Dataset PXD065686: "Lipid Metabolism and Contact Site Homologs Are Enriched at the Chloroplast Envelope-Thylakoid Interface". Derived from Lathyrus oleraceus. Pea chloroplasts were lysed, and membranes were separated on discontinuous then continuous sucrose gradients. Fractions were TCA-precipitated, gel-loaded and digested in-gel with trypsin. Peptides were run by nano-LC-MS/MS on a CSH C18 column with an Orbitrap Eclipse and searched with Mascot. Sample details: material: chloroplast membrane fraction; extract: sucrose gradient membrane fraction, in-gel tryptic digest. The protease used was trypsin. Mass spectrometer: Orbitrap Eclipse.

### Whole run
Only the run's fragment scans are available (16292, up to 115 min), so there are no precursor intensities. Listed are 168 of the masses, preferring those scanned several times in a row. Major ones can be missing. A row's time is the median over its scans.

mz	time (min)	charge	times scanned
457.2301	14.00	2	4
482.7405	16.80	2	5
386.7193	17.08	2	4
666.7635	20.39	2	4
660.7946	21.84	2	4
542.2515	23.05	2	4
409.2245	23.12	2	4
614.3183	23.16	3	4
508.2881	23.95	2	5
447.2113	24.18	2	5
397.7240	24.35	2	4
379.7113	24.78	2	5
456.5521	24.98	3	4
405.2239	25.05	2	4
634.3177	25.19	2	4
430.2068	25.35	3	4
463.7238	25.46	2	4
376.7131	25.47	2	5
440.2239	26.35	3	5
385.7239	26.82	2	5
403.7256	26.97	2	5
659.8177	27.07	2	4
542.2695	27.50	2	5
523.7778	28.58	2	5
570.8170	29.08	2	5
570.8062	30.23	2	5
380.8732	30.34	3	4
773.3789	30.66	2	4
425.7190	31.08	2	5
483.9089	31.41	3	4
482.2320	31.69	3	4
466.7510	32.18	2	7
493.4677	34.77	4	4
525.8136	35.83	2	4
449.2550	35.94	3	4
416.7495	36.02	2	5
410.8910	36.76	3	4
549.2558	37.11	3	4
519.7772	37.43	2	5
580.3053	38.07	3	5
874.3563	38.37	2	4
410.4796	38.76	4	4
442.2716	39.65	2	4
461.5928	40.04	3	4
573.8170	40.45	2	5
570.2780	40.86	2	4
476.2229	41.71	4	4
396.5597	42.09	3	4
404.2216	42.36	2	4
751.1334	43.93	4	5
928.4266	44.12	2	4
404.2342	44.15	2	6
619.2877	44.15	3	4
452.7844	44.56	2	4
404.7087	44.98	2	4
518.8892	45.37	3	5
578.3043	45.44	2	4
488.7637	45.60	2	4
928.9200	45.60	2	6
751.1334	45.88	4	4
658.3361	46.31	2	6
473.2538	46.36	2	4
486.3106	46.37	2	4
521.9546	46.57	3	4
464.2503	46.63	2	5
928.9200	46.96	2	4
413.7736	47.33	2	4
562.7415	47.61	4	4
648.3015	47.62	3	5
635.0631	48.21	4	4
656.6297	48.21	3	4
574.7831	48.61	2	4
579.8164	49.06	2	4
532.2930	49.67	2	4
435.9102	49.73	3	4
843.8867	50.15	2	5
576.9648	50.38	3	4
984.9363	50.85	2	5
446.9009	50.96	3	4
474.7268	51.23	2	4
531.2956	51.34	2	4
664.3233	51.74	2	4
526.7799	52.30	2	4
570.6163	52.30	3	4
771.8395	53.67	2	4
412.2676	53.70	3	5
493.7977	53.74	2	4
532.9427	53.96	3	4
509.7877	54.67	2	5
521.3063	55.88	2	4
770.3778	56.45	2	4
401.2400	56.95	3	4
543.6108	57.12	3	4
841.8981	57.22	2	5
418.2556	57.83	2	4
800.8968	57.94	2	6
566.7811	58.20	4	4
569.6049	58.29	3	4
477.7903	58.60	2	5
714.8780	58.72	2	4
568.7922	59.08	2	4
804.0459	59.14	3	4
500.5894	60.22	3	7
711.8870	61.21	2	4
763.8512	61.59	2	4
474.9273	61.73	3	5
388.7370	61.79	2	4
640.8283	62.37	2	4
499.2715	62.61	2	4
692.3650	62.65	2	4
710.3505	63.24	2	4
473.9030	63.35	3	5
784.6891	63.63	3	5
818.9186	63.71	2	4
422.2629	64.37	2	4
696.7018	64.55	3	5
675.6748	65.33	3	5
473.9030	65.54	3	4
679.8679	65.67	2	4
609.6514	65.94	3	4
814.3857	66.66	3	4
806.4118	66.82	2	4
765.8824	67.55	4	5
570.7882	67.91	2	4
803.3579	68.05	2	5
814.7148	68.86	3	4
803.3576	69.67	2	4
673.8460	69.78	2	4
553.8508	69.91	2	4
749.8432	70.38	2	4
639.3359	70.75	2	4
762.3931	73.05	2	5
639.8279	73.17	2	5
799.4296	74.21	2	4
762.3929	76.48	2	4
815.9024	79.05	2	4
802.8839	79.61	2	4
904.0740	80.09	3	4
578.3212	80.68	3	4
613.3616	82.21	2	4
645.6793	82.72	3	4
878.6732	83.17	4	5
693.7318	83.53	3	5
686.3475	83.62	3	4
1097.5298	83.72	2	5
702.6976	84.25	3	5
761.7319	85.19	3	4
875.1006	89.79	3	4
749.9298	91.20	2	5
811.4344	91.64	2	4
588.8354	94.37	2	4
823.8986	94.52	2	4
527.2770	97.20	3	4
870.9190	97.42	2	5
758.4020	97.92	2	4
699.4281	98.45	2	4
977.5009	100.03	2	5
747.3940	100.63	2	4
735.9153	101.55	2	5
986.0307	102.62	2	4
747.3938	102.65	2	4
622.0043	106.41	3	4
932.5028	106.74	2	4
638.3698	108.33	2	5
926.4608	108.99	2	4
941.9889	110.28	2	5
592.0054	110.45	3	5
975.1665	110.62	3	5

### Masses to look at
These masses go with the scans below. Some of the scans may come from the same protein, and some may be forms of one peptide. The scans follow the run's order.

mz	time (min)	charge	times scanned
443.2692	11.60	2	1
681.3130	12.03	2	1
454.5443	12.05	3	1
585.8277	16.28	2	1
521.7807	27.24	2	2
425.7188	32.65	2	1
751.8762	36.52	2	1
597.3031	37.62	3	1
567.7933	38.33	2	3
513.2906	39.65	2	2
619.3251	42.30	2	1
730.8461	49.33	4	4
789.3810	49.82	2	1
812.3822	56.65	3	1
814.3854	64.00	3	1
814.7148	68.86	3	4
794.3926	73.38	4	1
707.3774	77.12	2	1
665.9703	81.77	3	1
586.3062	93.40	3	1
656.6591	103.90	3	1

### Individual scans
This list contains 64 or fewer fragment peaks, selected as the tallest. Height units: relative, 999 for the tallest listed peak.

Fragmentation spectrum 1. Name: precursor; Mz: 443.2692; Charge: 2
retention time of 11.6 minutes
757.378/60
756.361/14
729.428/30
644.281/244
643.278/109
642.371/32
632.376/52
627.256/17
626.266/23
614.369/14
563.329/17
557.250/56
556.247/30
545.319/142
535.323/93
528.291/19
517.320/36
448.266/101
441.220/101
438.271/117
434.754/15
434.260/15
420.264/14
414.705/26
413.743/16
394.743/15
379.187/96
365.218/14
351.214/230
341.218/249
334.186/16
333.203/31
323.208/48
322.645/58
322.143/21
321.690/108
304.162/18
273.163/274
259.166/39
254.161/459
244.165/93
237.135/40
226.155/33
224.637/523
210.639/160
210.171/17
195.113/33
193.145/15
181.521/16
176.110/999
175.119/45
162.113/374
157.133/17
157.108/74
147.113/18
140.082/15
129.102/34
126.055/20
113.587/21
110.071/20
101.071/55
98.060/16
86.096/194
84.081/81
Candidate: RPPPPPPK
Confidence in the match: near certain, 99%
From: Uncharacterized protein (KIW84_073092, A0A9D4ZWU9)
Labelled peaks: 147.113 -> y1 | 244.165 -> y2 | 341.218 -> y3 | 438.271 -> y4 | 535.323 -> y5 | 632.376 -> y6 | 729.428 -> y7 | 365.218 -> y7^2 | 254.161 -> b2 | 351.214 -> b3 | 448.266 -> b4 | 224.637 -> b4^2 | 545.319 -> b5 | 273.163 -> b5^2 | 642.371 -> b6 | 321.690 -> b6^2 | 129.102 -> y1-H2O | 226.155 -> y2-H2O | 323.208 -> y3-H2O | 237.135 -> b2-NH3 | 333.203 -> b3-H2O | 334.186 -> b3-NH3 | 528.291 -> b5-NH3 | 434.260 -> precursor-H2O^2 | 434.754 -> precursor-NH3^2 | 195.113 -> int(PP) | 84.081 -> imm(K-NH3)

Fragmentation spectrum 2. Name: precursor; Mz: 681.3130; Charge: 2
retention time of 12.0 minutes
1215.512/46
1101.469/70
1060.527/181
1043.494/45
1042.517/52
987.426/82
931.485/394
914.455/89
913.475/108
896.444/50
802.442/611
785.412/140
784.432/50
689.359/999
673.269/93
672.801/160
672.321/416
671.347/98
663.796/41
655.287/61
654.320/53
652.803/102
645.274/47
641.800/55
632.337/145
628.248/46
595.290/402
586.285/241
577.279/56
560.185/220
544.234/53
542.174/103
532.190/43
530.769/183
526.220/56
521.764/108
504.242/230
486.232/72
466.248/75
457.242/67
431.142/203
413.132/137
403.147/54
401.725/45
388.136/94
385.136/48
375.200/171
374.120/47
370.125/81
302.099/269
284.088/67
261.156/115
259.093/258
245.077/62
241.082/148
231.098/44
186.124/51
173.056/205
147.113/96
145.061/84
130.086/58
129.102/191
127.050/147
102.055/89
Candidate: GDEEELGKENNK
Confidence in the match: near certain, 99%
From: Oxygen-evolving enhancer protein 1, chloroplastic (PSBO, P14226)
Labelled peaks: 147.113 -> y1 | 261.156 -> y2 | 375.200 -> y3 | 504.242 -> y4 | 632.337 -> y5 | 689.359 -> y6 | 802.442 -> y7 | 401.725 -> y7^2 | 931.485 -> y8 | 466.248 -> y8^2 | 1060.527 -> y9 | 530.769 -> y9^2 | 595.290 -> y10^2 | 652.803 -> y11^2 | 173.056 -> b2 | 302.099 -> b3 | 431.142 -> b4 | 560.185 -> b5 | 673.269 -> b6 | 987.426 -> b9 | 1101.469 -> b10 | 1215.512 -> b11 | 129.102 -> y1-H2O | 130.086 -> y1-NH3 | 486.232 -> y4-H2O | 671.347 -> y6-H2O | 784.432 -> y7-H2O | 785.412 -> y7-NH3 | 913.475 -> y8-H2O | 914.455 -> y8-NH3 | 457.242 -> y8-H2O^2 | 1042.517 -> y9-H2O | 1043.494 -> y9-NH3 | 521.764 -> y9-H2O^2 | 586.285 -> y10-H2O^2 | 284.088 -> b3-H2O | 413.132 -> b4-H2O | 542.174 -> b5-H2O | 145.061 -> a2 | 403.147 -> a4 | 532.190 -> a5 | 645.274 -> a6 | 672.801 -> precursor-NH3^2 | 186.124 -> int(GK) | 231.098 -> int(EE-CO) | 241.082 -> int(EE-H2O) | 245.077 -> int(DE) | 259.093 -> int(EE) | 370.125 -> int(EEE-H2O) | 374.120 -> int(DEE) | 388.136 -> int(EEE) | 102.055 -> imm(E)

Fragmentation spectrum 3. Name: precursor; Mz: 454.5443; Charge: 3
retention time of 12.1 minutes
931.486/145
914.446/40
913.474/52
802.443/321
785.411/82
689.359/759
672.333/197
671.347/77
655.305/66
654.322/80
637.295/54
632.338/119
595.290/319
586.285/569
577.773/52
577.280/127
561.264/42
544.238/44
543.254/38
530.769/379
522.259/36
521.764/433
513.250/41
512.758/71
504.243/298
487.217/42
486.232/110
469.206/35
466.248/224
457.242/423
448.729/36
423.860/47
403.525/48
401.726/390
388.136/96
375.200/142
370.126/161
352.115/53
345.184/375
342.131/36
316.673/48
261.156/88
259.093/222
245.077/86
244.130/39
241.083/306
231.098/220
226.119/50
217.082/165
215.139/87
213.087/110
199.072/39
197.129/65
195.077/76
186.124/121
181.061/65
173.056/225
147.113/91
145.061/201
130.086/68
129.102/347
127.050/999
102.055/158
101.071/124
Same neutral mass as scan 2, in a different charge state and at about the same time. Recurring here: scan 2's y5, y6, y7, y7^2, y8, y8^2, y9^2 and y10^2.
Candidate: GDEEELGKENNK
Confidence in the match: near certain, 99%
From: Oxygen-evolving enhancer protein 1, chloroplastic (PSBO, P14226)
Labelled peaks: 147.113 -> y1 | 261.156 -> y2 | 375.200 -> y3 | 504.243 -> y4 | 632.338 -> y5 | 316.673 -> y5^2 | 689.359 -> y6 | 345.184 -> y6^2 | 802.443 -> y7 | 401.726 -> y7^2 | 931.486 -> y8 | 466.248 -> y8^2 | 530.769 -> y9^2 | 595.290 -> y10^2 | 173.056 -> b2 | 129.102 -> y1-H2O | 130.086 -> y1-NH3 | 244.130 -> y2-NH3 | 486.232 -> y4-H2O | 487.217 -> y4-NH3 | 671.347 -> y6-H2O | 672.333 -> y6-NH3 | 785.411 -> y7-NH3 | 913.474 -> y8-H2O | 457.242 -> y8-H2O^2 | 521.764 -> y9-H2O^2 | 522.259 -> y9-NH3^2 | 586.285 -> y10-H2O^2 | 145.061 -> a2 | 186.124 -> int(GK) | 217.082 -> int(DE-CO) | 231.098 -> int(EE-CO) | 241.083 -> int(EE-H2O) | 245.077 -> int(DE) | 259.093 -> int(EE) | 370.126 -> int(EEE-H2O) | 388.136 -> int(EEE) | 102.055 -> imm(E)

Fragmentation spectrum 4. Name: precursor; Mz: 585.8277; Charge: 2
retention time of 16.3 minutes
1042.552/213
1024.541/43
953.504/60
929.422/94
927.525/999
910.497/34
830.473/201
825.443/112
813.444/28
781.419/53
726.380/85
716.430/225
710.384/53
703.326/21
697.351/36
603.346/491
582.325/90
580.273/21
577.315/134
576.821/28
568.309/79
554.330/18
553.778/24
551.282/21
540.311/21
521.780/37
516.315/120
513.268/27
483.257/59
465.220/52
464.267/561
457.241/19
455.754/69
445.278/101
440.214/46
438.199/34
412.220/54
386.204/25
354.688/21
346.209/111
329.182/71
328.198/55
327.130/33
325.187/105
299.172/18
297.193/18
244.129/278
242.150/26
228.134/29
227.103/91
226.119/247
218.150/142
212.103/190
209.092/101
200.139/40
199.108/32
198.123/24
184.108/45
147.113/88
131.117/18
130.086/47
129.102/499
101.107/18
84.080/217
Candidate: KDPNISAVQAK
Confidence in the match: near certain, 99%
From: Uncharacterized protein (KIW84_073092, A0A9D4ZWU9)
Labelled peaks: 147.113 -> y1 | 218.150 -> y2 | 346.209 -> y3 | 445.278 -> y4 | 516.315 -> y5 | 603.346 -> y6 | 716.430 -> y7 | 830.473 -> y8 | 927.525 -> y9 | 464.267 -> y9^2 | 1042.552 -> y10 | 521.780 -> y10^2 | 244.129 -> b2 | 568.309 -> b5 | 726.380 -> b7 | 825.443 -> b8 | 953.504 -> b9 | 1024.541 -> b10 | 129.102 -> y1-H2O | 130.086 -> y1-NH3 | 200.139 -> y2-H2O | 328.198 -> y3-H2O | 329.182 -> y3-NH3 | 813.444 -> y8-NH3 | 910.497 -> y9-NH3 | 455.754 -> y9-NH3^2 | 513.268 -> y10-NH3^2 | 226.119 -> b2-H2O | 227.103 -> b2-NH3 | 438.199 -> b4-NH3 | 551.282 -> b5-NH3 | 354.688 -> b7-H2O^2 | 101.107 -> a1 | 540.311 -> a5 | 576.821 -> precursor-H2O^2 | 577.315 -> precursor-NH3^2 | 184.108 -> int(PN-CO) | 212.103 -> int(PN) | 228.134 -> int(NI) | 299.172 -> int(AVQ) | 325.187 -> int(PNI) | 327.130 -> int(DPN) | 386.204 -> int(NISA) | 412.220 -> int(PNIS) | 440.214 -> int(DPNI) | 483.257 -> int(PNISA) | 582.325 -> int(PNISAV) | 84.080 -> imm(K-NH3)

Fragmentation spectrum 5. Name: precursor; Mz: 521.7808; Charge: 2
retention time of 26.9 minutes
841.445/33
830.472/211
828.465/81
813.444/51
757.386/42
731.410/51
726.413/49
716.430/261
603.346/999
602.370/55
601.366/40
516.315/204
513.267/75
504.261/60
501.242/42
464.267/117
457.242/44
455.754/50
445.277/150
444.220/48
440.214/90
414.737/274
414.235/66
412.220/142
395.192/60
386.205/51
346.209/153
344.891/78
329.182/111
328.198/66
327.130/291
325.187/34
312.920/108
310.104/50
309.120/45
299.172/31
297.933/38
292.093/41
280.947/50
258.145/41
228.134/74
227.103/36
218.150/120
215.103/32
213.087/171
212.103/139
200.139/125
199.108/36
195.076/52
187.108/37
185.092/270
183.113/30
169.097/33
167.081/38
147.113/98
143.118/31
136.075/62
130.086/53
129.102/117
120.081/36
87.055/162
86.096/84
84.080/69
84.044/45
Relative to scan 4, this peptide measures about 128.09 Da lighter. Shared peaks include that scan's y2, y3, y4, y5, y6, y7, y8 and y9^2. Shifted by that mass: that scan's b5 to 440.214 (b4 here).
Candidate: DPNISAVQAK
Confidence in the match: near certain, 99%
From: Uncharacterized protein (KIW84_073092, A0A9D4ZWU9)
Labelled peaks: 147.113 -> y1 | 218.150 -> y2 | 346.209 -> y3 | 445.277 -> y4 | 516.315 -> y5 | 603.346 -> y6 | 716.430 -> y7 | 830.472 -> y8 | 464.267 -> y9^2 | 213.087 -> b2 | 327.130 -> b3 | 440.214 -> b4 | 129.102 -> y1-H2O | 130.086 -> y1-NH3 | 200.139 -> y2-H2O | 328.198 -> y3-H2O | 329.182 -> y3-NH3 | 813.444 -> y8-NH3 | 455.754 -> y9-NH3^2 | 195.076 -> b2-H2O | 309.120 -> b3-H2O | 310.104 -> b3-NH3 | 185.092 -> a2 | 412.220 -> a4 | 513.267 -> precursor-NH3^2 | 212.103 -> int(PN) | 228.134 -> int(NI) | 258.145 -> int(SAV) | 299.172 -> int(AVQ) | 325.187 -> int(PNI) | 386.205 -> int(NISA) | 84.044 -> imm(Q-NH3) | 84.080 -> imm(K-NH3) | 86.096 -> imm(L/I) | 87.055 -> imm(N)

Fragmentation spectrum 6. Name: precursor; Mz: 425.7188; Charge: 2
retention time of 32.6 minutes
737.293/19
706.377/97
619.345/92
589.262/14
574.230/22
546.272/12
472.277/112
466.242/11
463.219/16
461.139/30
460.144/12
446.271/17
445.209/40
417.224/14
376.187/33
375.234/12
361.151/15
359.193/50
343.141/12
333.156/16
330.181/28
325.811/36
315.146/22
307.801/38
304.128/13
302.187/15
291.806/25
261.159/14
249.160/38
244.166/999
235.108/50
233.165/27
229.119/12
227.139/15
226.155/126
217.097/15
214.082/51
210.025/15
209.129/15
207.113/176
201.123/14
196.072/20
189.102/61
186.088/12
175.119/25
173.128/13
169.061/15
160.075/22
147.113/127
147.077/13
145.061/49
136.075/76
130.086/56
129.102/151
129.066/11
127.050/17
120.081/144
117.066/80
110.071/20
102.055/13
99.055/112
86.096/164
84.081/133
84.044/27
Candidate: GSSFLDPK
Confidence in the match: near certain, 99%
From: Oxygen-evolving enhancer protein 1, chloroplastic (PSBO, P14226)
Labelled peaks: 147.113 -> y1 | 244.166 -> y2 | 359.193 -> y3 | 472.277 -> y4 | 619.345 -> y5 | 706.377 -> y6 | 145.061 -> b2 | 129.102 -> y1-H2O | 130.086 -> y1-NH3 | 226.155 -> y2-H2O | 227.139 -> y2-NH3 | 127.050 -> b2-H2O | 214.082 -> b3-H2O | 361.151 -> b4-H2O | 589.262 -> b6-H2O | 117.066 -> a2 | 201.123 -> int(LD-CO) | 207.113 -> int(SF-CO) | 217.097 -> int(SF-H2O) | 229.119 -> int(LD) | 233.165 -> int(FL-CO) | 235.108 -> int(SF) | 261.159 -> int(FL) | 376.187 -> int(FLD) | 463.219 -> int(SFLD) | 84.081 -> imm(K-NH3) | 86.096 -> imm(L/I) | 120.081 -> imm(F)

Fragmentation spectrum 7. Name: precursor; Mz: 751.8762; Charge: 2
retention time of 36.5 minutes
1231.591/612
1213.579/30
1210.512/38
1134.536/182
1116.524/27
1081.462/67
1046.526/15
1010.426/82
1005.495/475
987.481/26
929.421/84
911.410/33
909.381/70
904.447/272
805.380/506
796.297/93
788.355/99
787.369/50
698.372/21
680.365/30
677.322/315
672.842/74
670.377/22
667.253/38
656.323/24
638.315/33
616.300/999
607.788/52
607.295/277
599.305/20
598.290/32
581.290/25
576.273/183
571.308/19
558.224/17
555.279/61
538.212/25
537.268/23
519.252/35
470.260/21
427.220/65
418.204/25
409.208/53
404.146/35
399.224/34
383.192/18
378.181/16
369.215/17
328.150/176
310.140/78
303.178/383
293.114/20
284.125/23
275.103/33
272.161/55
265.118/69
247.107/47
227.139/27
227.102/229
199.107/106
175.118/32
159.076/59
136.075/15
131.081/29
Candidate: TGLPETVQTGTDQR
Confidence in the match: near certain, 99%
From: Acetyl-coenzyme A carboxylase carboxyl transferase subunit beta, chloroplastic (accD, P18823)
Labelled peaks: 175.118 -> y1 | 303.178 -> y2 | 418.204 -> y3 | 519.252 -> y4 | 576.273 -> y5 | 677.322 -> y6 | 805.380 -> y7 | 904.447 -> y8 | 1005.495 -> y9 | 1134.536 -> y10 | 1231.591 -> y11 | 616.300 -> y11^2 | 672.842 -> y12^2 | 159.076 -> b2 | 272.161 -> b3 | 369.215 -> b4 | 599.305 -> b6 | 698.372 -> b7 | 787.369 -> y7-H2O | 788.355 -> y7-NH3 | 987.481 -> y9-H2O | 1116.524 -> y10-H2O | 1213.579 -> y11-H2O | 607.295 -> y11-H2O^2 | 607.788 -> y11-NH3^2 | 581.290 -> b6-H2O | 680.365 -> b7-H2O | 131.081 -> a2 | 571.308 -> a6 | 670.377 -> a7 | 199.107 -> int(PE-CO) | 227.102 -> int(PE) | 310.140 -> int(PET-H2O) | 328.150 -> int(PET) | 427.220 -> int(PETV) | 555.279 -> int(PETVQ) | 656.323 -> int(PETVQT)

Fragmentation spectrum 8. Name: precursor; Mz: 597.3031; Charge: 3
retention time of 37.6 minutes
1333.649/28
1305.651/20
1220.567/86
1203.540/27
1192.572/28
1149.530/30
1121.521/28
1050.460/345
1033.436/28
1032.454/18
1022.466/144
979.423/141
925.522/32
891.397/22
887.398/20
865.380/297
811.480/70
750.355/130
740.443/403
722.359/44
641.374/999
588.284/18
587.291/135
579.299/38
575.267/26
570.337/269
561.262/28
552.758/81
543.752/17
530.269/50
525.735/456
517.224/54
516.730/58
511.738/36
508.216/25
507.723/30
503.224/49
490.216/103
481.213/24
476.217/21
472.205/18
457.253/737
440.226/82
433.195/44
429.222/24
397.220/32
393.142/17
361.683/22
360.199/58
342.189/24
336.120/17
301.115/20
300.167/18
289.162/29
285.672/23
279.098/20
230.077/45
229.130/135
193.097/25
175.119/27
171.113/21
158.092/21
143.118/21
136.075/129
Candidate: GRGASTGYDNAVALPAGGR
Confidence in the match: near certain, 99%
From: Oxygen-evolving enhancer protein 1, chloroplastic (PSBO, P14226)
Labelled peaks: 175.119 -> y1 | 289.162 -> y3 | 360.199 -> y4 | 457.253 -> y5 | 229.130 -> y5^2 | 570.337 -> y6 | 285.672 -> y6^2 | 641.374 -> y7 | 740.443 -> y8 | 811.480 -> y9 | 925.522 -> y10 | 342.189 -> b4 | 429.222 -> b5 | 530.269 -> b6 | 587.291 -> b7 | 750.355 -> b8 | 865.380 -> b9 | 433.195 -> b9^2 | 979.423 -> b10 | 490.216 -> b10^2 | 1050.460 -> b11 | 525.735 -> b11^2 | 1149.530 -> b12 | 575.267 -> b12^2 | 1220.567 -> b13 | 1333.649 -> b14 | 158.092 -> y1-NH3 | 440.226 -> y5-NH3 | 481.213 -> b10-H2O^2 | 1032.454 -> b11-H2O | 1033.436 -> b11-NH3 | 516.730 -> b11-H2O^2 | 517.224 -> b11-NH3^2 | 1203.540 -> b13-NH3 | 722.359 -> a8 | 1022.466 -> a11 | 1192.572 -> a13 | 1305.651 -> a14 | 143.118 -> int(AV-CO) | 171.113 -> int(AV) | 230.077 -> int(DN) | 279.098 -> int(YD) | 301.115 -> int(DNA) | 336.120 -> int(GYD) | 393.142 -> int(YDN) | 136.075 -> imm(Y)

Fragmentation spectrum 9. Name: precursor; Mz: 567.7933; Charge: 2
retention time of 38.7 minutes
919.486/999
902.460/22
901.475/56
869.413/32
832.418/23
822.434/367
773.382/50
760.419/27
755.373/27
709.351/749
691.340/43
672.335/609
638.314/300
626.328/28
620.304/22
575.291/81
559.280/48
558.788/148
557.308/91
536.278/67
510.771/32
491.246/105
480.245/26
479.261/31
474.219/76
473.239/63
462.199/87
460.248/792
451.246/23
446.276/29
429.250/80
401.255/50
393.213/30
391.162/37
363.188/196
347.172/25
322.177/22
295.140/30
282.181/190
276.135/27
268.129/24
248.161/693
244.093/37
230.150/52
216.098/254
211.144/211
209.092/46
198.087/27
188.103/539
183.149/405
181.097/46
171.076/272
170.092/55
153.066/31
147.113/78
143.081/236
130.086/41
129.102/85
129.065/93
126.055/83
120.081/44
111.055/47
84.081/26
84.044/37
Candidate: NTPLAFQN(deam)TK
Confidence in the match: near certain, 99%
From: Oxygen-evolving enhancer protein 1, chloroplastic (PSBO, P14226)
Labelled peaks: 147.113 -> y1 | 248.161 -> y2 | 363.188 -> y3 | 491.246 -> y4 | 638.314 -> y5 | 709.351 -> y6 | 822.434 -> y7 | 919.486 -> y8 | 460.248 -> y8^2 | 510.771 -> y9^2 | 216.098 -> b2 | 129.102 -> y1-H2O | 130.086 -> y1-NH3 | 230.150 -> y2-H2O | 473.239 -> y4-H2O | 474.219 -> y4-NH3 | 620.304 -> y5-H2O | 691.340 -> y6-H2O | 901.475 -> y8-H2O | 902.460 -> y8-NH3 | 451.246 -> y8-H2O^2 | 198.087 -> b2-H2O | 295.140 -> b3-H2O | 479.261 -> b5-H2O | 480.245 -> b5-NH3 | 626.328 -> b6-H2O | 755.373 -> b7-NH3 | 869.413 -> b8-H2O | 188.103 -> a2 | 558.788 -> precursor-H2O^2 | 559.280 -> precursor-NH3^2 | 183.149 -> int(PL-CO) | 211.144 -> int(PL) | 244.093 -> int(QN(deam)) | 276.135 -> int(FQ) | 282.181 -> int(PLA) | 347.172 -> int(AFQ) | 391.162 -> int(FQN(deam)) | 429.250 -> int(PLAF) | 462.199 -> int(AFQN(deam)) | 557.308 -> int(PLAFQ) | 672.335 -> int(PLAFQN(deam)) | 84.044 -> imm(Q-NH3) | 84.081 -> imm(K-NH3) | 120.081 -> imm(F)

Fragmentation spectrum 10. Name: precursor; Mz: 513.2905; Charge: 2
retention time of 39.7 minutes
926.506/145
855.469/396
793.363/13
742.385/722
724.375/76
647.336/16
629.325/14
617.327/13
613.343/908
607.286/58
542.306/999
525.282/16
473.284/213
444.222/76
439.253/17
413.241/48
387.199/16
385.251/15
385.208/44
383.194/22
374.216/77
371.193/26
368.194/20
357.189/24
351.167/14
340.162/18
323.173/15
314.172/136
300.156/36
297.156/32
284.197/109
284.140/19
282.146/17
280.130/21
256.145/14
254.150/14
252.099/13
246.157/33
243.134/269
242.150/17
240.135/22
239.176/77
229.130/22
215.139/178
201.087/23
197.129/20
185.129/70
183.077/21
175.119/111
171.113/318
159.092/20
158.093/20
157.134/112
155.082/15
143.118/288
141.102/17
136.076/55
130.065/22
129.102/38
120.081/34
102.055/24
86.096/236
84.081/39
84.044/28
Candidate: none found

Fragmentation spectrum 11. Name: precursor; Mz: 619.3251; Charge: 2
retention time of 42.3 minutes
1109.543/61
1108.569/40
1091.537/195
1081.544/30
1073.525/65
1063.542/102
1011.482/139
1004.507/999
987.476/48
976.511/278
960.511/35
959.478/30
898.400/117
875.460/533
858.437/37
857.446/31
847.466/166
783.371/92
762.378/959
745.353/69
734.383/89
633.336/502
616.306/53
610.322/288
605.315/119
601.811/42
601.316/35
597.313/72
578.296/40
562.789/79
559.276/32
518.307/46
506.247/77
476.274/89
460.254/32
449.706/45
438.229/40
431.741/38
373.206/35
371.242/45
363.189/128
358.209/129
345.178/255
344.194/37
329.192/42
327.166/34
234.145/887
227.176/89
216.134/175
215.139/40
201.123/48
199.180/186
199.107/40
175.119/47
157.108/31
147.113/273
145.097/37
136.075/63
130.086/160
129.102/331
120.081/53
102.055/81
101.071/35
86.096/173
Candidate: RLTFDEIQ(deam)SK
Confidence in the match: near certain, 99%
From: Oxygen-evolving enhancer protein 1, chloroplastic (PSBO, P14226)
Labelled peaks: 147.113 -> y1 | 234.145 -> y2 | 363.189 -> y3 | 476.274 -> y4 | 605.315 -> y5 | 1081.544 -> y9 | 371.242 -> b3 | 518.307 -> b4 | 633.336 -> b5 | 762.378 -> b6 | 875.460 -> b7 | 438.229 -> b7^2 | 1004.507 -> b8 | 1091.537 -> b9 | 129.102 -> y1-H2O | 130.086 -> y1-NH3 | 216.134 -> y2-H2O | 345.178 -> y3-H2O | 1063.542 -> y9-H2O | 616.306 -> b5-NH3 | 745.353 -> b6-NH3 | 857.446 -> b7-H2O | 858.437 -> b7-NH3 | 987.476 -> b8-NH3 | 1073.525 -> b9-H2O | 734.383 -> a6 | 847.466 -> a7 | 976.511 -> a8 | 610.322 -> precursor-H2O^2 | 215.139 -> int(LT) | 86.096 -> imm(L/I) | 102.055 -> imm(E) | 120.081 -> imm(F)

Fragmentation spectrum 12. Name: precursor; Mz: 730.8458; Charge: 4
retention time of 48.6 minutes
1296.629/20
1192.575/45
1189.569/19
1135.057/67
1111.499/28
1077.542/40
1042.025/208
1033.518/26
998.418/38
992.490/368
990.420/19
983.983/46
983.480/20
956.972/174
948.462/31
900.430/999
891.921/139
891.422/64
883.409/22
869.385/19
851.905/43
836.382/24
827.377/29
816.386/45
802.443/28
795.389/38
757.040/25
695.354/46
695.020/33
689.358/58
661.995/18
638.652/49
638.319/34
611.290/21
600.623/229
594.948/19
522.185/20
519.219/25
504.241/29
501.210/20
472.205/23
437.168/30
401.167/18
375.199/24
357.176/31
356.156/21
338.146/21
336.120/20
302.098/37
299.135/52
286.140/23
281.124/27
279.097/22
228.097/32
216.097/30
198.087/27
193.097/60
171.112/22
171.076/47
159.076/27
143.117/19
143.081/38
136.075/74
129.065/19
Relative to scan 2, the neutral mass is about 1558.74 Da heavier. Recurring here: that scan's y3, y4, y6 and y7.
Candidate: GASTGYDN(deam)AVALPAGGRGDEEELGKENNK
Confidence in the match: near certain, 98%
From: Oxygen-evolving enhancer protein 1, chloroplastic (PSBO, P14226)
Labelled peaks: 375.199 -> y3 | 504.241 -> y4 | 689.358 -> y6 | 802.443 -> y7 | 1189.569 -> y10 | 816.386 -> y15^2 | 851.905 -> y16^2 | 900.430 -> y17^2 | 600.623 -> y17^3 | 956.972 -> y18^2 | 638.319 -> y18^3 | 992.490 -> y19^2 | 661.995 -> y19^3 | 1042.025 -> y20^2 | 695.020 -> y20^3 | 1077.542 -> y21^2 | 1135.057 -> y22^2 | 757.040 -> y22^3 | 1192.575 -> y23^2 | 795.389 -> y23^3 | 129.065 -> b2 | 216.097 -> b3 | 891.422 -> y17-H2O^2 | 891.921 -> y17-NH3^2 | 948.462 -> y18-NH3^2 | 983.480 -> y19-H2O^2 | 983.983 -> y19-NH3^2 | 1033.518 -> y20-NH3^2 | 198.087 -> b3-H2O | 299.135 -> b4-H2O | 356.156 -> b5-H2O | 519.219 -> b6-H2O | 990.420 -> b11-H2O | 143.117 -> int(AV-CO) | 159.076 -> int(AS) | 171.112 -> int(AV) | 279.097 -> int(YD) | 286.140 -> int(N(deam)AV) | 302.098 -> int(DN(deam)A) | 336.120 -> int(GYD) | 357.176 -> int(N(deam)AVA) | 401.167 -> int(DN(deam)AV) | 437.168 -> int(TGYD) | 136.075 -> imm(Y) | 638.652 -> y18^3 13C | 695.354 -> y20^3 13C

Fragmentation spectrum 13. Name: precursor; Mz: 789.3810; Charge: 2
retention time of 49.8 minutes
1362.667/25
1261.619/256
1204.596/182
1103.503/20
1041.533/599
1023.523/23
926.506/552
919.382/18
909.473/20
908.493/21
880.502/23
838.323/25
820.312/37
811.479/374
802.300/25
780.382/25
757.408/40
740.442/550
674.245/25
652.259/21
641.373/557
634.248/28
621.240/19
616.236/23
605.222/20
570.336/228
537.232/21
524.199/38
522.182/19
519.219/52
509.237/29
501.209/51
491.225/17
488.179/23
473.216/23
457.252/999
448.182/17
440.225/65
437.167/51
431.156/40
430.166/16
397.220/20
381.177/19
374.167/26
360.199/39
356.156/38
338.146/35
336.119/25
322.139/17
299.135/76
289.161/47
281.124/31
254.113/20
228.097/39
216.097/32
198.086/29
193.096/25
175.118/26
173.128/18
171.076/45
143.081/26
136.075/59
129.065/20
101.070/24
Relative to scan 8, the neutral mass is about 212.14 Da lighter. The peaks in common include that scan's y1, y3, y4, y5, y6, y7, y8 and y9. Shifted by that mass: scan 8's b11 to 838.323 (b9 here).
Candidate: GASTGYDN(deam)AVALPAGGR
Confidence in the match: near certain, 99%
From: Oxygen-evolving enhancer protein 1, chloroplastic (PSBO, P14226)
Labelled peaks: 175.118 -> y1 | 289.161 -> y3 | 360.199 -> y4 | 457.252 -> y5 | 570.336 -> y6 | 641.373 -> y7 | 740.442 -> y8 | 811.479 -> y9 | 926.506 -> y10 | 1041.533 -> y11 | 1204.596 -> y12 | 1261.619 -> y13 | 1362.667 -> y14 | 129.065 -> b2 | 216.097 -> b3 | 374.167 -> b5 | 537.232 -> b6 | 652.259 -> b7 | 838.323 -> b9 | 440.225 -> y5-NH3 | 909.473 -> y10-NH3 | 1023.523 -> y11-H2O | 198.086 -> b3-H2O | 299.135 -> b4-H2O | 356.156 -> b5-H2O | 519.219 -> b6-H2O | 634.248 -> b7-H2O | 820.312 -> b9-H2O | 919.382 -> b10-H2O | 1103.503 -> b12-H2O | 101.070 -> a2 | 509.237 -> a6 | 780.382 -> precursor-H2O^2 | 322.139 -> int(TGY) | 336.119 -> int(GYD) | 437.167 -> int(TGYD) | 136.075 -> imm(Y)

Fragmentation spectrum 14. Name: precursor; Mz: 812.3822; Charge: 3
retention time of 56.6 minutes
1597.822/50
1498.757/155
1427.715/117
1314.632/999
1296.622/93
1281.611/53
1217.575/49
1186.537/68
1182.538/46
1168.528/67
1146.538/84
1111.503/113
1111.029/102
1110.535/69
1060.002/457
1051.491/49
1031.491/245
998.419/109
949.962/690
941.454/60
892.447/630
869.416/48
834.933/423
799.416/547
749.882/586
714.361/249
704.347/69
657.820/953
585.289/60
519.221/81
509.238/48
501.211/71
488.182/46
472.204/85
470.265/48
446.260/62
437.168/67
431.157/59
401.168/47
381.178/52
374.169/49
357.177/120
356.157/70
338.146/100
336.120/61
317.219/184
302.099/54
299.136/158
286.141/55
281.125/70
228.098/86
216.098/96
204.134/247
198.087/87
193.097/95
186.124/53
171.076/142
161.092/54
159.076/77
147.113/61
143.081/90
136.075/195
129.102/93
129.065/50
Relative to scan 12, the neutral mass is about 485.23 Da lighter. The peaks in common include scan 12's b2 and b3. Shifted by that mass, divided by the ion's charge: scan 12's y6 to 204.134 (y2 here), y7 to 317.219 (y3 here), y10 to 704.347 (y6 here), y17^2 to 657.820 (y13^2 here), y18^2 to 714.361 (y14^2 here).
Candidate: GASTGYDN(deam)AVALPAGGRGDEEELGK
Confidence in the match: near certain, 99%
From: Oxygen-evolving enhancer protein 1, chloroplastic (PSBO, P14226)
Labelled peaks: 147.113 -> y1 | 204.134 -> y2 | 317.219 -> y3 | 446.260 -> y4 | 704.347 -> y6 | 1146.538 -> y11 | 1217.575 -> y12 | 1314.632 -> y13 | 657.820 -> y13^2 | 1427.715 -> y14 | 714.361 -> y14^2 | 1498.757 -> y15 | 749.882 -> y15^2 | 1597.822 -> y16 | 799.416 -> y16^2 | 834.933 -> y17^2 | 892.447 -> y18^2 | 949.962 -> y19^2 | 1031.491 -> y20^2 | 1060.002 -> y21^2 | 1110.535 -> y22^2 | 129.065 -> b2 | 216.098 -> b3 | 374.169 -> b5 | 129.102 -> y1-H2O | 186.124 -> y2-H2O | 1296.622 -> y13-H2O | 941.454 -> y19-NH3^2 | 1051.491 -> y21-NH3^2 | 198.087 -> b3-H2O | 299.136 -> b4-H2O | 356.157 -> b5-H2O | 519.221 -> b6-H2O | 159.076 -> int(AS) | 286.141 -> int(N(deam)AV) | 302.099 -> int(DN(deam)A) | 336.120 -> int(GYD) | 357.177 -> int(N(deam)AVA) | 401.168 -> int(DN(deam)AV) | 437.168 -> int(TGYD) | 136.075 -> imm(Y) | 1111.029 -> y22^2 13C

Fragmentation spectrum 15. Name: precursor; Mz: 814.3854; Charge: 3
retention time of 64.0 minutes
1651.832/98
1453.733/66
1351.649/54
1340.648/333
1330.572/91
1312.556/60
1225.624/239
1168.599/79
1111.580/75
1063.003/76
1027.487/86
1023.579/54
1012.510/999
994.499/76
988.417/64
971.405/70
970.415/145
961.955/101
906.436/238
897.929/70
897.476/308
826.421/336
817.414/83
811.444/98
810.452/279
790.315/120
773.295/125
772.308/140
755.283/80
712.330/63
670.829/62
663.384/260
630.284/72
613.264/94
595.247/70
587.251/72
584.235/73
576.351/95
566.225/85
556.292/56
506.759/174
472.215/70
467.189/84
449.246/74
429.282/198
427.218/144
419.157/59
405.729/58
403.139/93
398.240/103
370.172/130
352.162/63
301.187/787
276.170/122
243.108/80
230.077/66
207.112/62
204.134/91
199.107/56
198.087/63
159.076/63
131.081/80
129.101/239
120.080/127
Candidate: GTGTANQC(cam)PTIDGGVDSFSFKPGK
Confidence in the match: near certain, 99%
From: Oxygen-evolving enhancer protein 1, chloroplastic (PSBO, P14226)
Labelled peaks: 204.134 -> y2 | 301.187 -> y3 | 429.282 -> y4 | 576.351 -> y5 | 663.384 -> y6 | 810.452 -> y7 | 405.729 -> y7^2 | 897.476 -> y8 | 449.246 -> y8^2 | 1012.510 -> y9 | 506.759 -> y9^2 | 1111.580 -> y10 | 556.292 -> y10^2 | 1168.599 -> y11 | 1225.624 -> y12 | 1340.648 -> y13 | 670.829 -> y13^2 | 1453.733 -> y14 | 1651.832 -> y16 | 826.421 -> y16^2 | 906.436 -> y17^2 | 1027.487 -> y19^2 | 1063.003 -> y20^2 | 159.076 -> b2 | 630.284 -> b7 | 790.315 -> b8 | 988.417 -> b10 | 1330.572 -> b14 | 129.101 -> y1-H2O | 994.499 -> y9-H2O | 817.414 -> y16-H2O^2 | 897.929 -> y17-NH3^2 | 961.955 -> y18-NH3^2 | 198.087 -> b3-H2O | 370.172 -> b5-H2O | 613.264 -> b7-NH3 | 772.308 -> b8-H2O | 773.295 -> b8-NH3 | 1312.556 -> b14-H2O | 131.081 -> a2 | 199.107 -> int(PT) | 230.077 -> int(DGG) | 243.108 -> int(NQ) | 276.170 -> int(FK) | 403.139 -> int(NQC(cam)) | 427.218 -> int(PTID) | 120.080 -> imm(F)

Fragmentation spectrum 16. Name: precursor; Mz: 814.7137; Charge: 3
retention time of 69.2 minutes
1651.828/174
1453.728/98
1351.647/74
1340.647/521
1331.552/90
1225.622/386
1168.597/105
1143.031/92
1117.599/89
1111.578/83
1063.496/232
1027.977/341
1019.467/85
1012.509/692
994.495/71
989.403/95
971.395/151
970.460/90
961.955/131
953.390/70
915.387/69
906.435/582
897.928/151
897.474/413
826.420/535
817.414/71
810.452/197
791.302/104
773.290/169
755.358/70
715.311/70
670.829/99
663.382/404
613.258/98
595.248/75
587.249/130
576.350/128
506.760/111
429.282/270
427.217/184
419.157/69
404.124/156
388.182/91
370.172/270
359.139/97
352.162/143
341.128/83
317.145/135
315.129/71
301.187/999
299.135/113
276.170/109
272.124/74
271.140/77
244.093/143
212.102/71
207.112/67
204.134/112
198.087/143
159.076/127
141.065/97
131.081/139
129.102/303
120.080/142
Relative to scan 15, this peptide measures about 0.98 Da heavier. Shared peaks include that scan's y11, y12, y13, y13^2, y14, y16, y16^2 and y17^2. Shifted by that mass, divided by the ion's charge: scan 15's b8 to 791.302, b10 to 989.403, b14 to 1331.552, y19^2 to 1027.977, y20^2 to 1063.496.
Candidate: GTGTAN(deam)QC(cam)PTIDGGVDSFSFKPGK
Confidence in the match: very likely, 90%
Competing matches: GTGTANQ(deam)C(cam)PTIDGGVDSFSFKPGK [long shot, 5%]
Too few site-determining ions to place the modification firmly.
From: Oxygen-evolving enhancer protein 1, chloroplastic (PSBO, P14226)
Labelled peaks, taking the likeliest candidate: 204.134 -> y2 | 301.187 -> y3 | 429.282 -> y4 | 576.350 -> y5 | 663.382 -> y6 | 810.452 -> y7 | 897.474 -> y8 | 1012.509 -> y9 | 506.760 -> y9^2 | 1111.578 -> y10 | 1168.597 -> y11 | 1225.622 -> y12 | 1340.647 -> y13 | 670.829 -> y13^2 | 1453.728 -> y14 | 1651.828 -> y16 | 826.420 -> y16^2 | 906.435 -> y17^2 | 970.460 -> y18^2 | 1027.977 -> y19^2 | 1063.496 -> y20^2 | 159.076 -> b2 | 317.145 -> b4 | 388.182 -> b5 | 791.302 -> b8 | 989.403 -> b10 | 1331.552 -> b14 | 129.102 -> y1-H2O | 994.495 -> y9-H2O | 817.414 -> y16-H2O^2 | 897.928 -> y17-NH3^2 | 961.955 -> y18-NH3^2 | 1019.467 -> y19-NH3^2 | 141.065 -> b2-H2O | 198.087 -> b3-H2O | 299.135 -> b4-H2O | 370.172 -> b5-H2O | 613.258 -> b7-H2O | 773.290 -> b8-H2O | 971.395 -> b10-H2O | 131.081 -> a2 | 244.093 -> int(N(deam)Q) | 272.124 -> int(GVD) | 276.170 -> int(FK) | 315.129 -> int(AN(deam)Q) | 341.128 -> int(C(cam)PT-H2O) | 359.139 -> int(C(cam)PT) | 404.124 -> int(N(deam)QC(cam)) | 427.217 -> int(PTID) | 120.080 -> imm(F)

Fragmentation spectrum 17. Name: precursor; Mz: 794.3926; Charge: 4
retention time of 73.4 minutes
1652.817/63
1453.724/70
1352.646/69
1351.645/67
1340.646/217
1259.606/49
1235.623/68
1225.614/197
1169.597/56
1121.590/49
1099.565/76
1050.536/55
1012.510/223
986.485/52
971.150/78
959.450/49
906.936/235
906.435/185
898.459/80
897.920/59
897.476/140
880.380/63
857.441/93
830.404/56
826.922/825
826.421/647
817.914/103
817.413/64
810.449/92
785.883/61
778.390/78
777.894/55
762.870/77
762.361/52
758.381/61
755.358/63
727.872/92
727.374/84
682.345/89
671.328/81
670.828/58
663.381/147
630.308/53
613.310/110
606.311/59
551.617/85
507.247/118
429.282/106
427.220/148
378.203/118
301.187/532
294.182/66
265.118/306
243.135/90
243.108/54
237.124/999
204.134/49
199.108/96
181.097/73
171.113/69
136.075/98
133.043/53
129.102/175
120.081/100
Against scan 15, this peptide measures about 733.41 Da heavier. Recurring here: that scan's y8, y9, y12, y13, y13^2, y14, y16^2 and y17^2.
Candidate: TYLEVKGTGTANQC(cam)PTIDGGVDSFSFKPGK
Confidence in the match: near certain, 99%
From: Oxygen-evolving enhancer protein 1, chloroplastic (PSBO, P14226)
Labelled peaks: 204.134 -> y2 | 301.187 -> y3 | 429.282 -> y4 | 663.381 -> y6 | 810.449 -> y7 | 897.476 -> y8 | 1012.510 -> y9 | 1225.614 -> y12 | 613.310 -> y12^2 | 1340.646 -> y13 | 670.828 -> y13^2 | 1453.724 -> y14 | 727.374 -> y14^2 | 777.894 -> y15^2 | 826.421 -> y16^2 | 906.435 -> y17^2 | 265.118 -> b2 | 378.203 -> b3 | 507.247 -> b4 | 606.311 -> b5 | 1050.536 -> b10 | 1121.590 -> b11 | 1235.623 -> b12 | 682.345 -> b13^2 | 762.361 -> b14^2 | 129.102 -> y1-H2O | 817.413 -> y16-H2O^2 | 817.914 -> y16-NH3^2 | 897.920 -> y17-NH3^2 | 237.124 -> a2 | 171.113 -> int(PT-CO) | 181.097 -> int(PT-H2O) | 199.108 -> int(PT) | 243.108 -> int(NQ) | 243.135 -> int(LE) | 427.220 -> int(PTID) | 120.081 -> imm(F) | 133.043 -> imm(C(cam)) | 136.075 -> imm(Y) | 671.328 -> y13^2 13C | 727.872 -> y14^2 13C | 762.870 -> b14^2 13C | 778.390 -> y15^2 13C | 826.922 -> y16^2 13C | 906.936 -> y17^2 13C

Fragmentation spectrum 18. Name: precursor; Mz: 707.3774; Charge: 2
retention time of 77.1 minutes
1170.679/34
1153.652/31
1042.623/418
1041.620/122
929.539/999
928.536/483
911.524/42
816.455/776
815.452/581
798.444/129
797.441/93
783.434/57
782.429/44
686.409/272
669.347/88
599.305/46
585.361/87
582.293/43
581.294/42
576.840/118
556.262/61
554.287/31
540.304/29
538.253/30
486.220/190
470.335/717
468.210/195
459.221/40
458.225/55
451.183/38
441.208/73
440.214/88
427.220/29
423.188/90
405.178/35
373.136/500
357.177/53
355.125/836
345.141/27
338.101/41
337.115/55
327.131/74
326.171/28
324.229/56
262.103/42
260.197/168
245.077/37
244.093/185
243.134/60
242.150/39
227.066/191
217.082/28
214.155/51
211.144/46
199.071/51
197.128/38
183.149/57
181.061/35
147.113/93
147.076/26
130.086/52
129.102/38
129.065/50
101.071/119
Candidate: unassigned

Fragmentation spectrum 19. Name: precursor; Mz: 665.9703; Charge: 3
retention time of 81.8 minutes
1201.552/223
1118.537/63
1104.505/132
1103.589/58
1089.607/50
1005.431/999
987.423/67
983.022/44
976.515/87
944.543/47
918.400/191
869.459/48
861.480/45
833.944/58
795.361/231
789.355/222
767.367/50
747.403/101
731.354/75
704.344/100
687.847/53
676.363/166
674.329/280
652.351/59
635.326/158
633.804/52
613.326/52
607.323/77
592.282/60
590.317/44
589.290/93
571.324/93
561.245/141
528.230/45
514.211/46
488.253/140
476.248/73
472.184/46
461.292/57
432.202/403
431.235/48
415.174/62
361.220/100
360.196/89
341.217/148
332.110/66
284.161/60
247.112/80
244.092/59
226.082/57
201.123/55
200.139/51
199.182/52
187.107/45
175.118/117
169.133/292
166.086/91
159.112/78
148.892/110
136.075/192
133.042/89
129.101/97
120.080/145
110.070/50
Candidate: VM(ox)LAGFC(cam)PVSEDLEPC(cam)R
Confidence in the match: near certain, 99%
From: Allyl alcohol dehydrogenase-like protein (KIW84_025105, A0A9D4YIK9)
Labelled peaks: 175.118 -> y1 | 432.202 -> y3 | 561.245 -> y4 | 674.329 -> y5 | 789.355 -> y6 | 918.400 -> y7 | 1005.431 -> y8 | 1104.505 -> y9 | 1201.552 -> y10 | 247.112 -> b2 | 360.196 -> b3 | 431.235 -> b4 | 488.253 -> b5 | 635.326 -> b6 | 795.361 -> b7 | 415.174 -> y3-NH3 | 987.423 -> y8-H2O | 571.324 -> b6-CH4SO | 731.354 -> b7-CH4SO | 159.112 -> int(VS-CO) | 187.107 -> int(VS) | 284.161 -> int(PVS) | 332.110 -> int(SED) | 528.230 -> int(PVSED) | 120.080 -> imm(F) | 133.042 -> imm(C(cam))
Likely also present: ENYTIM(ox)HLDLASLDSVR [z=3] - 244.092 -> b2 | 361.220 -> y3 | 476.248 -> y4 | 676.363 -> y6 | 747.403 -> y7

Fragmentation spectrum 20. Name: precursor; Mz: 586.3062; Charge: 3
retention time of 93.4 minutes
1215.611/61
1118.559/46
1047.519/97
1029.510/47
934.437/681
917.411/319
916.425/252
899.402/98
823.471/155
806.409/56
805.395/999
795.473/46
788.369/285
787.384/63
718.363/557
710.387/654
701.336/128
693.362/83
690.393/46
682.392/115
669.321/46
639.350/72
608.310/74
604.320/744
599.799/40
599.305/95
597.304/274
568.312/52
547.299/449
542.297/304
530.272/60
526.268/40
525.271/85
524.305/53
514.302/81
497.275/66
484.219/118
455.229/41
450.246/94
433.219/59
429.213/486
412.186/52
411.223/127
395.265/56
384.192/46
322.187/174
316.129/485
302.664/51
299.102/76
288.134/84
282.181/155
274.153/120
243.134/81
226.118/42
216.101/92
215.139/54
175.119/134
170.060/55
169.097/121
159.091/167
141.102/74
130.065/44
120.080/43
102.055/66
Candidate: WEILPAIESNGPQFR
Confidence in the match: near certain, 99%
From: Allyl alcohol dehydrogenase-like protein (KIW84_025105, A0A9D4YIK9)
Labelled peaks: 175.119 -> y1 | 322.187 -> y2 | 450.246 -> y3 | 547.299 -> y4 | 274.153 -> y4^2 | 604.320 -> y5 | 302.664 -> y5^2 | 718.363 -> y6 | 805.395 -> y7 | 934.437 -> y8 | 1047.519 -> y9 | 1118.559 -> y10 | 1215.611 -> y11 | 608.310 -> y11^2 | 316.129 -> b2 | 429.213 -> b3 | 542.297 -> b4 | 639.350 -> b5 | 710.387 -> b6 | 823.471 -> b7 | 433.219 -> y3-NH3 | 530.272 -> y4-NH3 | 701.336 -> y6-NH3 | 787.384 -> y7-H2O | 788.369 -> y7-NH3 | 916.425 -> y8-H2O | 917.411 -> y8-NH3 | 1029.510 -> y9-H2O | 599.305 -> y11-H2O^2 | 599.799 -> y11-NH3^2 | 288.134 -> a2 | 514.302 -> a4 | 682.392 -> a6 | 795.473 -> a7 | 141.102 -> int(PA-CO) | 169.097 -> int(PA) | 215.139 -> int(EI-CO) | 226.118 -> int(PQ) | 243.134 -> int(EI) | 282.181 -> int(LPA) | 395.265 -> int(ILPA) | 411.223 -> int(PAIE) | 102.055 -> imm(E) | 120.080 -> imm(F) | 159.091 -> imm(W)

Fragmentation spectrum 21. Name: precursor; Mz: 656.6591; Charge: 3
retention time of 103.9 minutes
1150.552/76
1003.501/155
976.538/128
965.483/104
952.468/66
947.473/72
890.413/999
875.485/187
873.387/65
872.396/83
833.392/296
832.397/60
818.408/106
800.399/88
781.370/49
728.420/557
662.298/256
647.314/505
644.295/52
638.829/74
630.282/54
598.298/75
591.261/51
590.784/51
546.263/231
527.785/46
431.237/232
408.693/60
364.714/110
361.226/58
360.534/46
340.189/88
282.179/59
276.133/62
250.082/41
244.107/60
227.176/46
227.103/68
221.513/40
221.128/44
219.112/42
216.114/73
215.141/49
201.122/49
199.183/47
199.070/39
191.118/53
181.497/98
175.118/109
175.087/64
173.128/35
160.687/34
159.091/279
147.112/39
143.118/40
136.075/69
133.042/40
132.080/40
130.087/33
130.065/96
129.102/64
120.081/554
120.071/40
Candidate: FAGIGGVSEFLGWTDQQR
Confidence in the match: near certain, 99%
From: Rhodanese-like domain-containing protein 11 (KIW84_053472, A0A9D4WSS5)
Labelled peaks: 175.118 -> y1 | 431.237 -> y3 | 546.263 -> y4 | 647.314 -> y5 | 833.392 -> y6 | 890.413 -> y7 | 1003.501 -> y8 | 1150.552 -> y9 | 219.112 -> b2 | 276.133 -> b3 | 818.408 -> b9 | 965.483 -> b10 | 630.282 -> y5-NH3 | 408.693 -> y6-NH3^2 | 872.396 -> y7-H2O | 873.387 -> y7-NH3 | 781.370 -> y14-H2O^2 | 800.399 -> b9-H2O | 947.473 -> b10-H2O | 191.118 -> a2 | 216.114 -> int(GW-CO) | 244.107 -> int(GW) | 120.081 -> imm(F) | 159.091 -> imm(W)

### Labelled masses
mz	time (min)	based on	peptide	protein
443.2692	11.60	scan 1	RPPPPPPK	Uncharacterized protein (A0A9D4ZWU9)
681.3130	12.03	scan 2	GDEEELGKENNK	PSBO
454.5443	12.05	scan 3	GDEEELGKENNK	PSBO
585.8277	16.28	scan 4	KDPNISAVQAK	Uncharacterized protein (A0A9D4ZWU9)
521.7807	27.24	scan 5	DPNISAVQAK	Uncharacterized protein (A0A9D4ZWU9)
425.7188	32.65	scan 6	GSSFLDPK	PSBO
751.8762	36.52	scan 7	TGLPETVQTGTDQR	accD
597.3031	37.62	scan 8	GRGASTGYDNAVALPAGGR	PSBO
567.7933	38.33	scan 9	NTPLAFQN(deam)TK	PSBO
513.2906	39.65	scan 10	unassigned	-
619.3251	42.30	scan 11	RLTFDEIQ(deam)SK	PSBO
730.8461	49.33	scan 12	GASTGYDN(deam)AVALPAGGRGDEEELGKENNK	PSBO
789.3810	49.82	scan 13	GASTGYDN(deam)AVALPAGGR	PSBO
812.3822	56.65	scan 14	GASTGYDN(deam)AVALPAGGRGDEEELGK	PSBO
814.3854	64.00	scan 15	GTGTANQC(cam)PTIDGGVDSFSFKPGK	PSBO
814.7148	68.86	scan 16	GTGTAN(deam)QC(cam)PTIDGGVDSFSFKPGK (site uncertain)	PSBO
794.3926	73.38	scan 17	TYLEVKGTGTANQC(cam)PTIDGGVDSFSFKPGK	PSBO
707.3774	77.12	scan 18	unassigned	-
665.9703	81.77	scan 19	VM(ox)LAGFC(cam)PVSEDLEPC(cam)R	Allyl alcohol dehydrogenase-like protein (A0A9D4YIK9)
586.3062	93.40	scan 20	WEILPAIESNGPQFR	Allyl alcohol dehydrogenase-like protein (A0A9D4YIK9)
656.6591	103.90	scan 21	FAGIGGVSEFLGWTDQQR	Rhodanese-like domain-containing protein 11 (A0A9D4WSS5)

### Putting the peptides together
- Scans 1, 4 and 5: 3 peptides of Uncharacterized protein (KIW84_073092, A0A9D4ZWU9). These scans cover residues 96-103 and 106-116 of its 184 residues.
- Scans 2, 3, 6, 8, 9, 11, 12, 13, 14, 15, 16 and 17: 10 peptides of Oxygen-evolving enhancer protein 1, chloroplastic (PSBO, P14226). These scans cover residues 87-126, 149-158 and 234-272 of its 329 residues.
- Scans 19 and 20: 2 peptides of Allyl alcohol dehydrogenase-like protein (KIW84_025105, A0A9D4YIK9). These scans cover residues 68-99 of its 102 residues.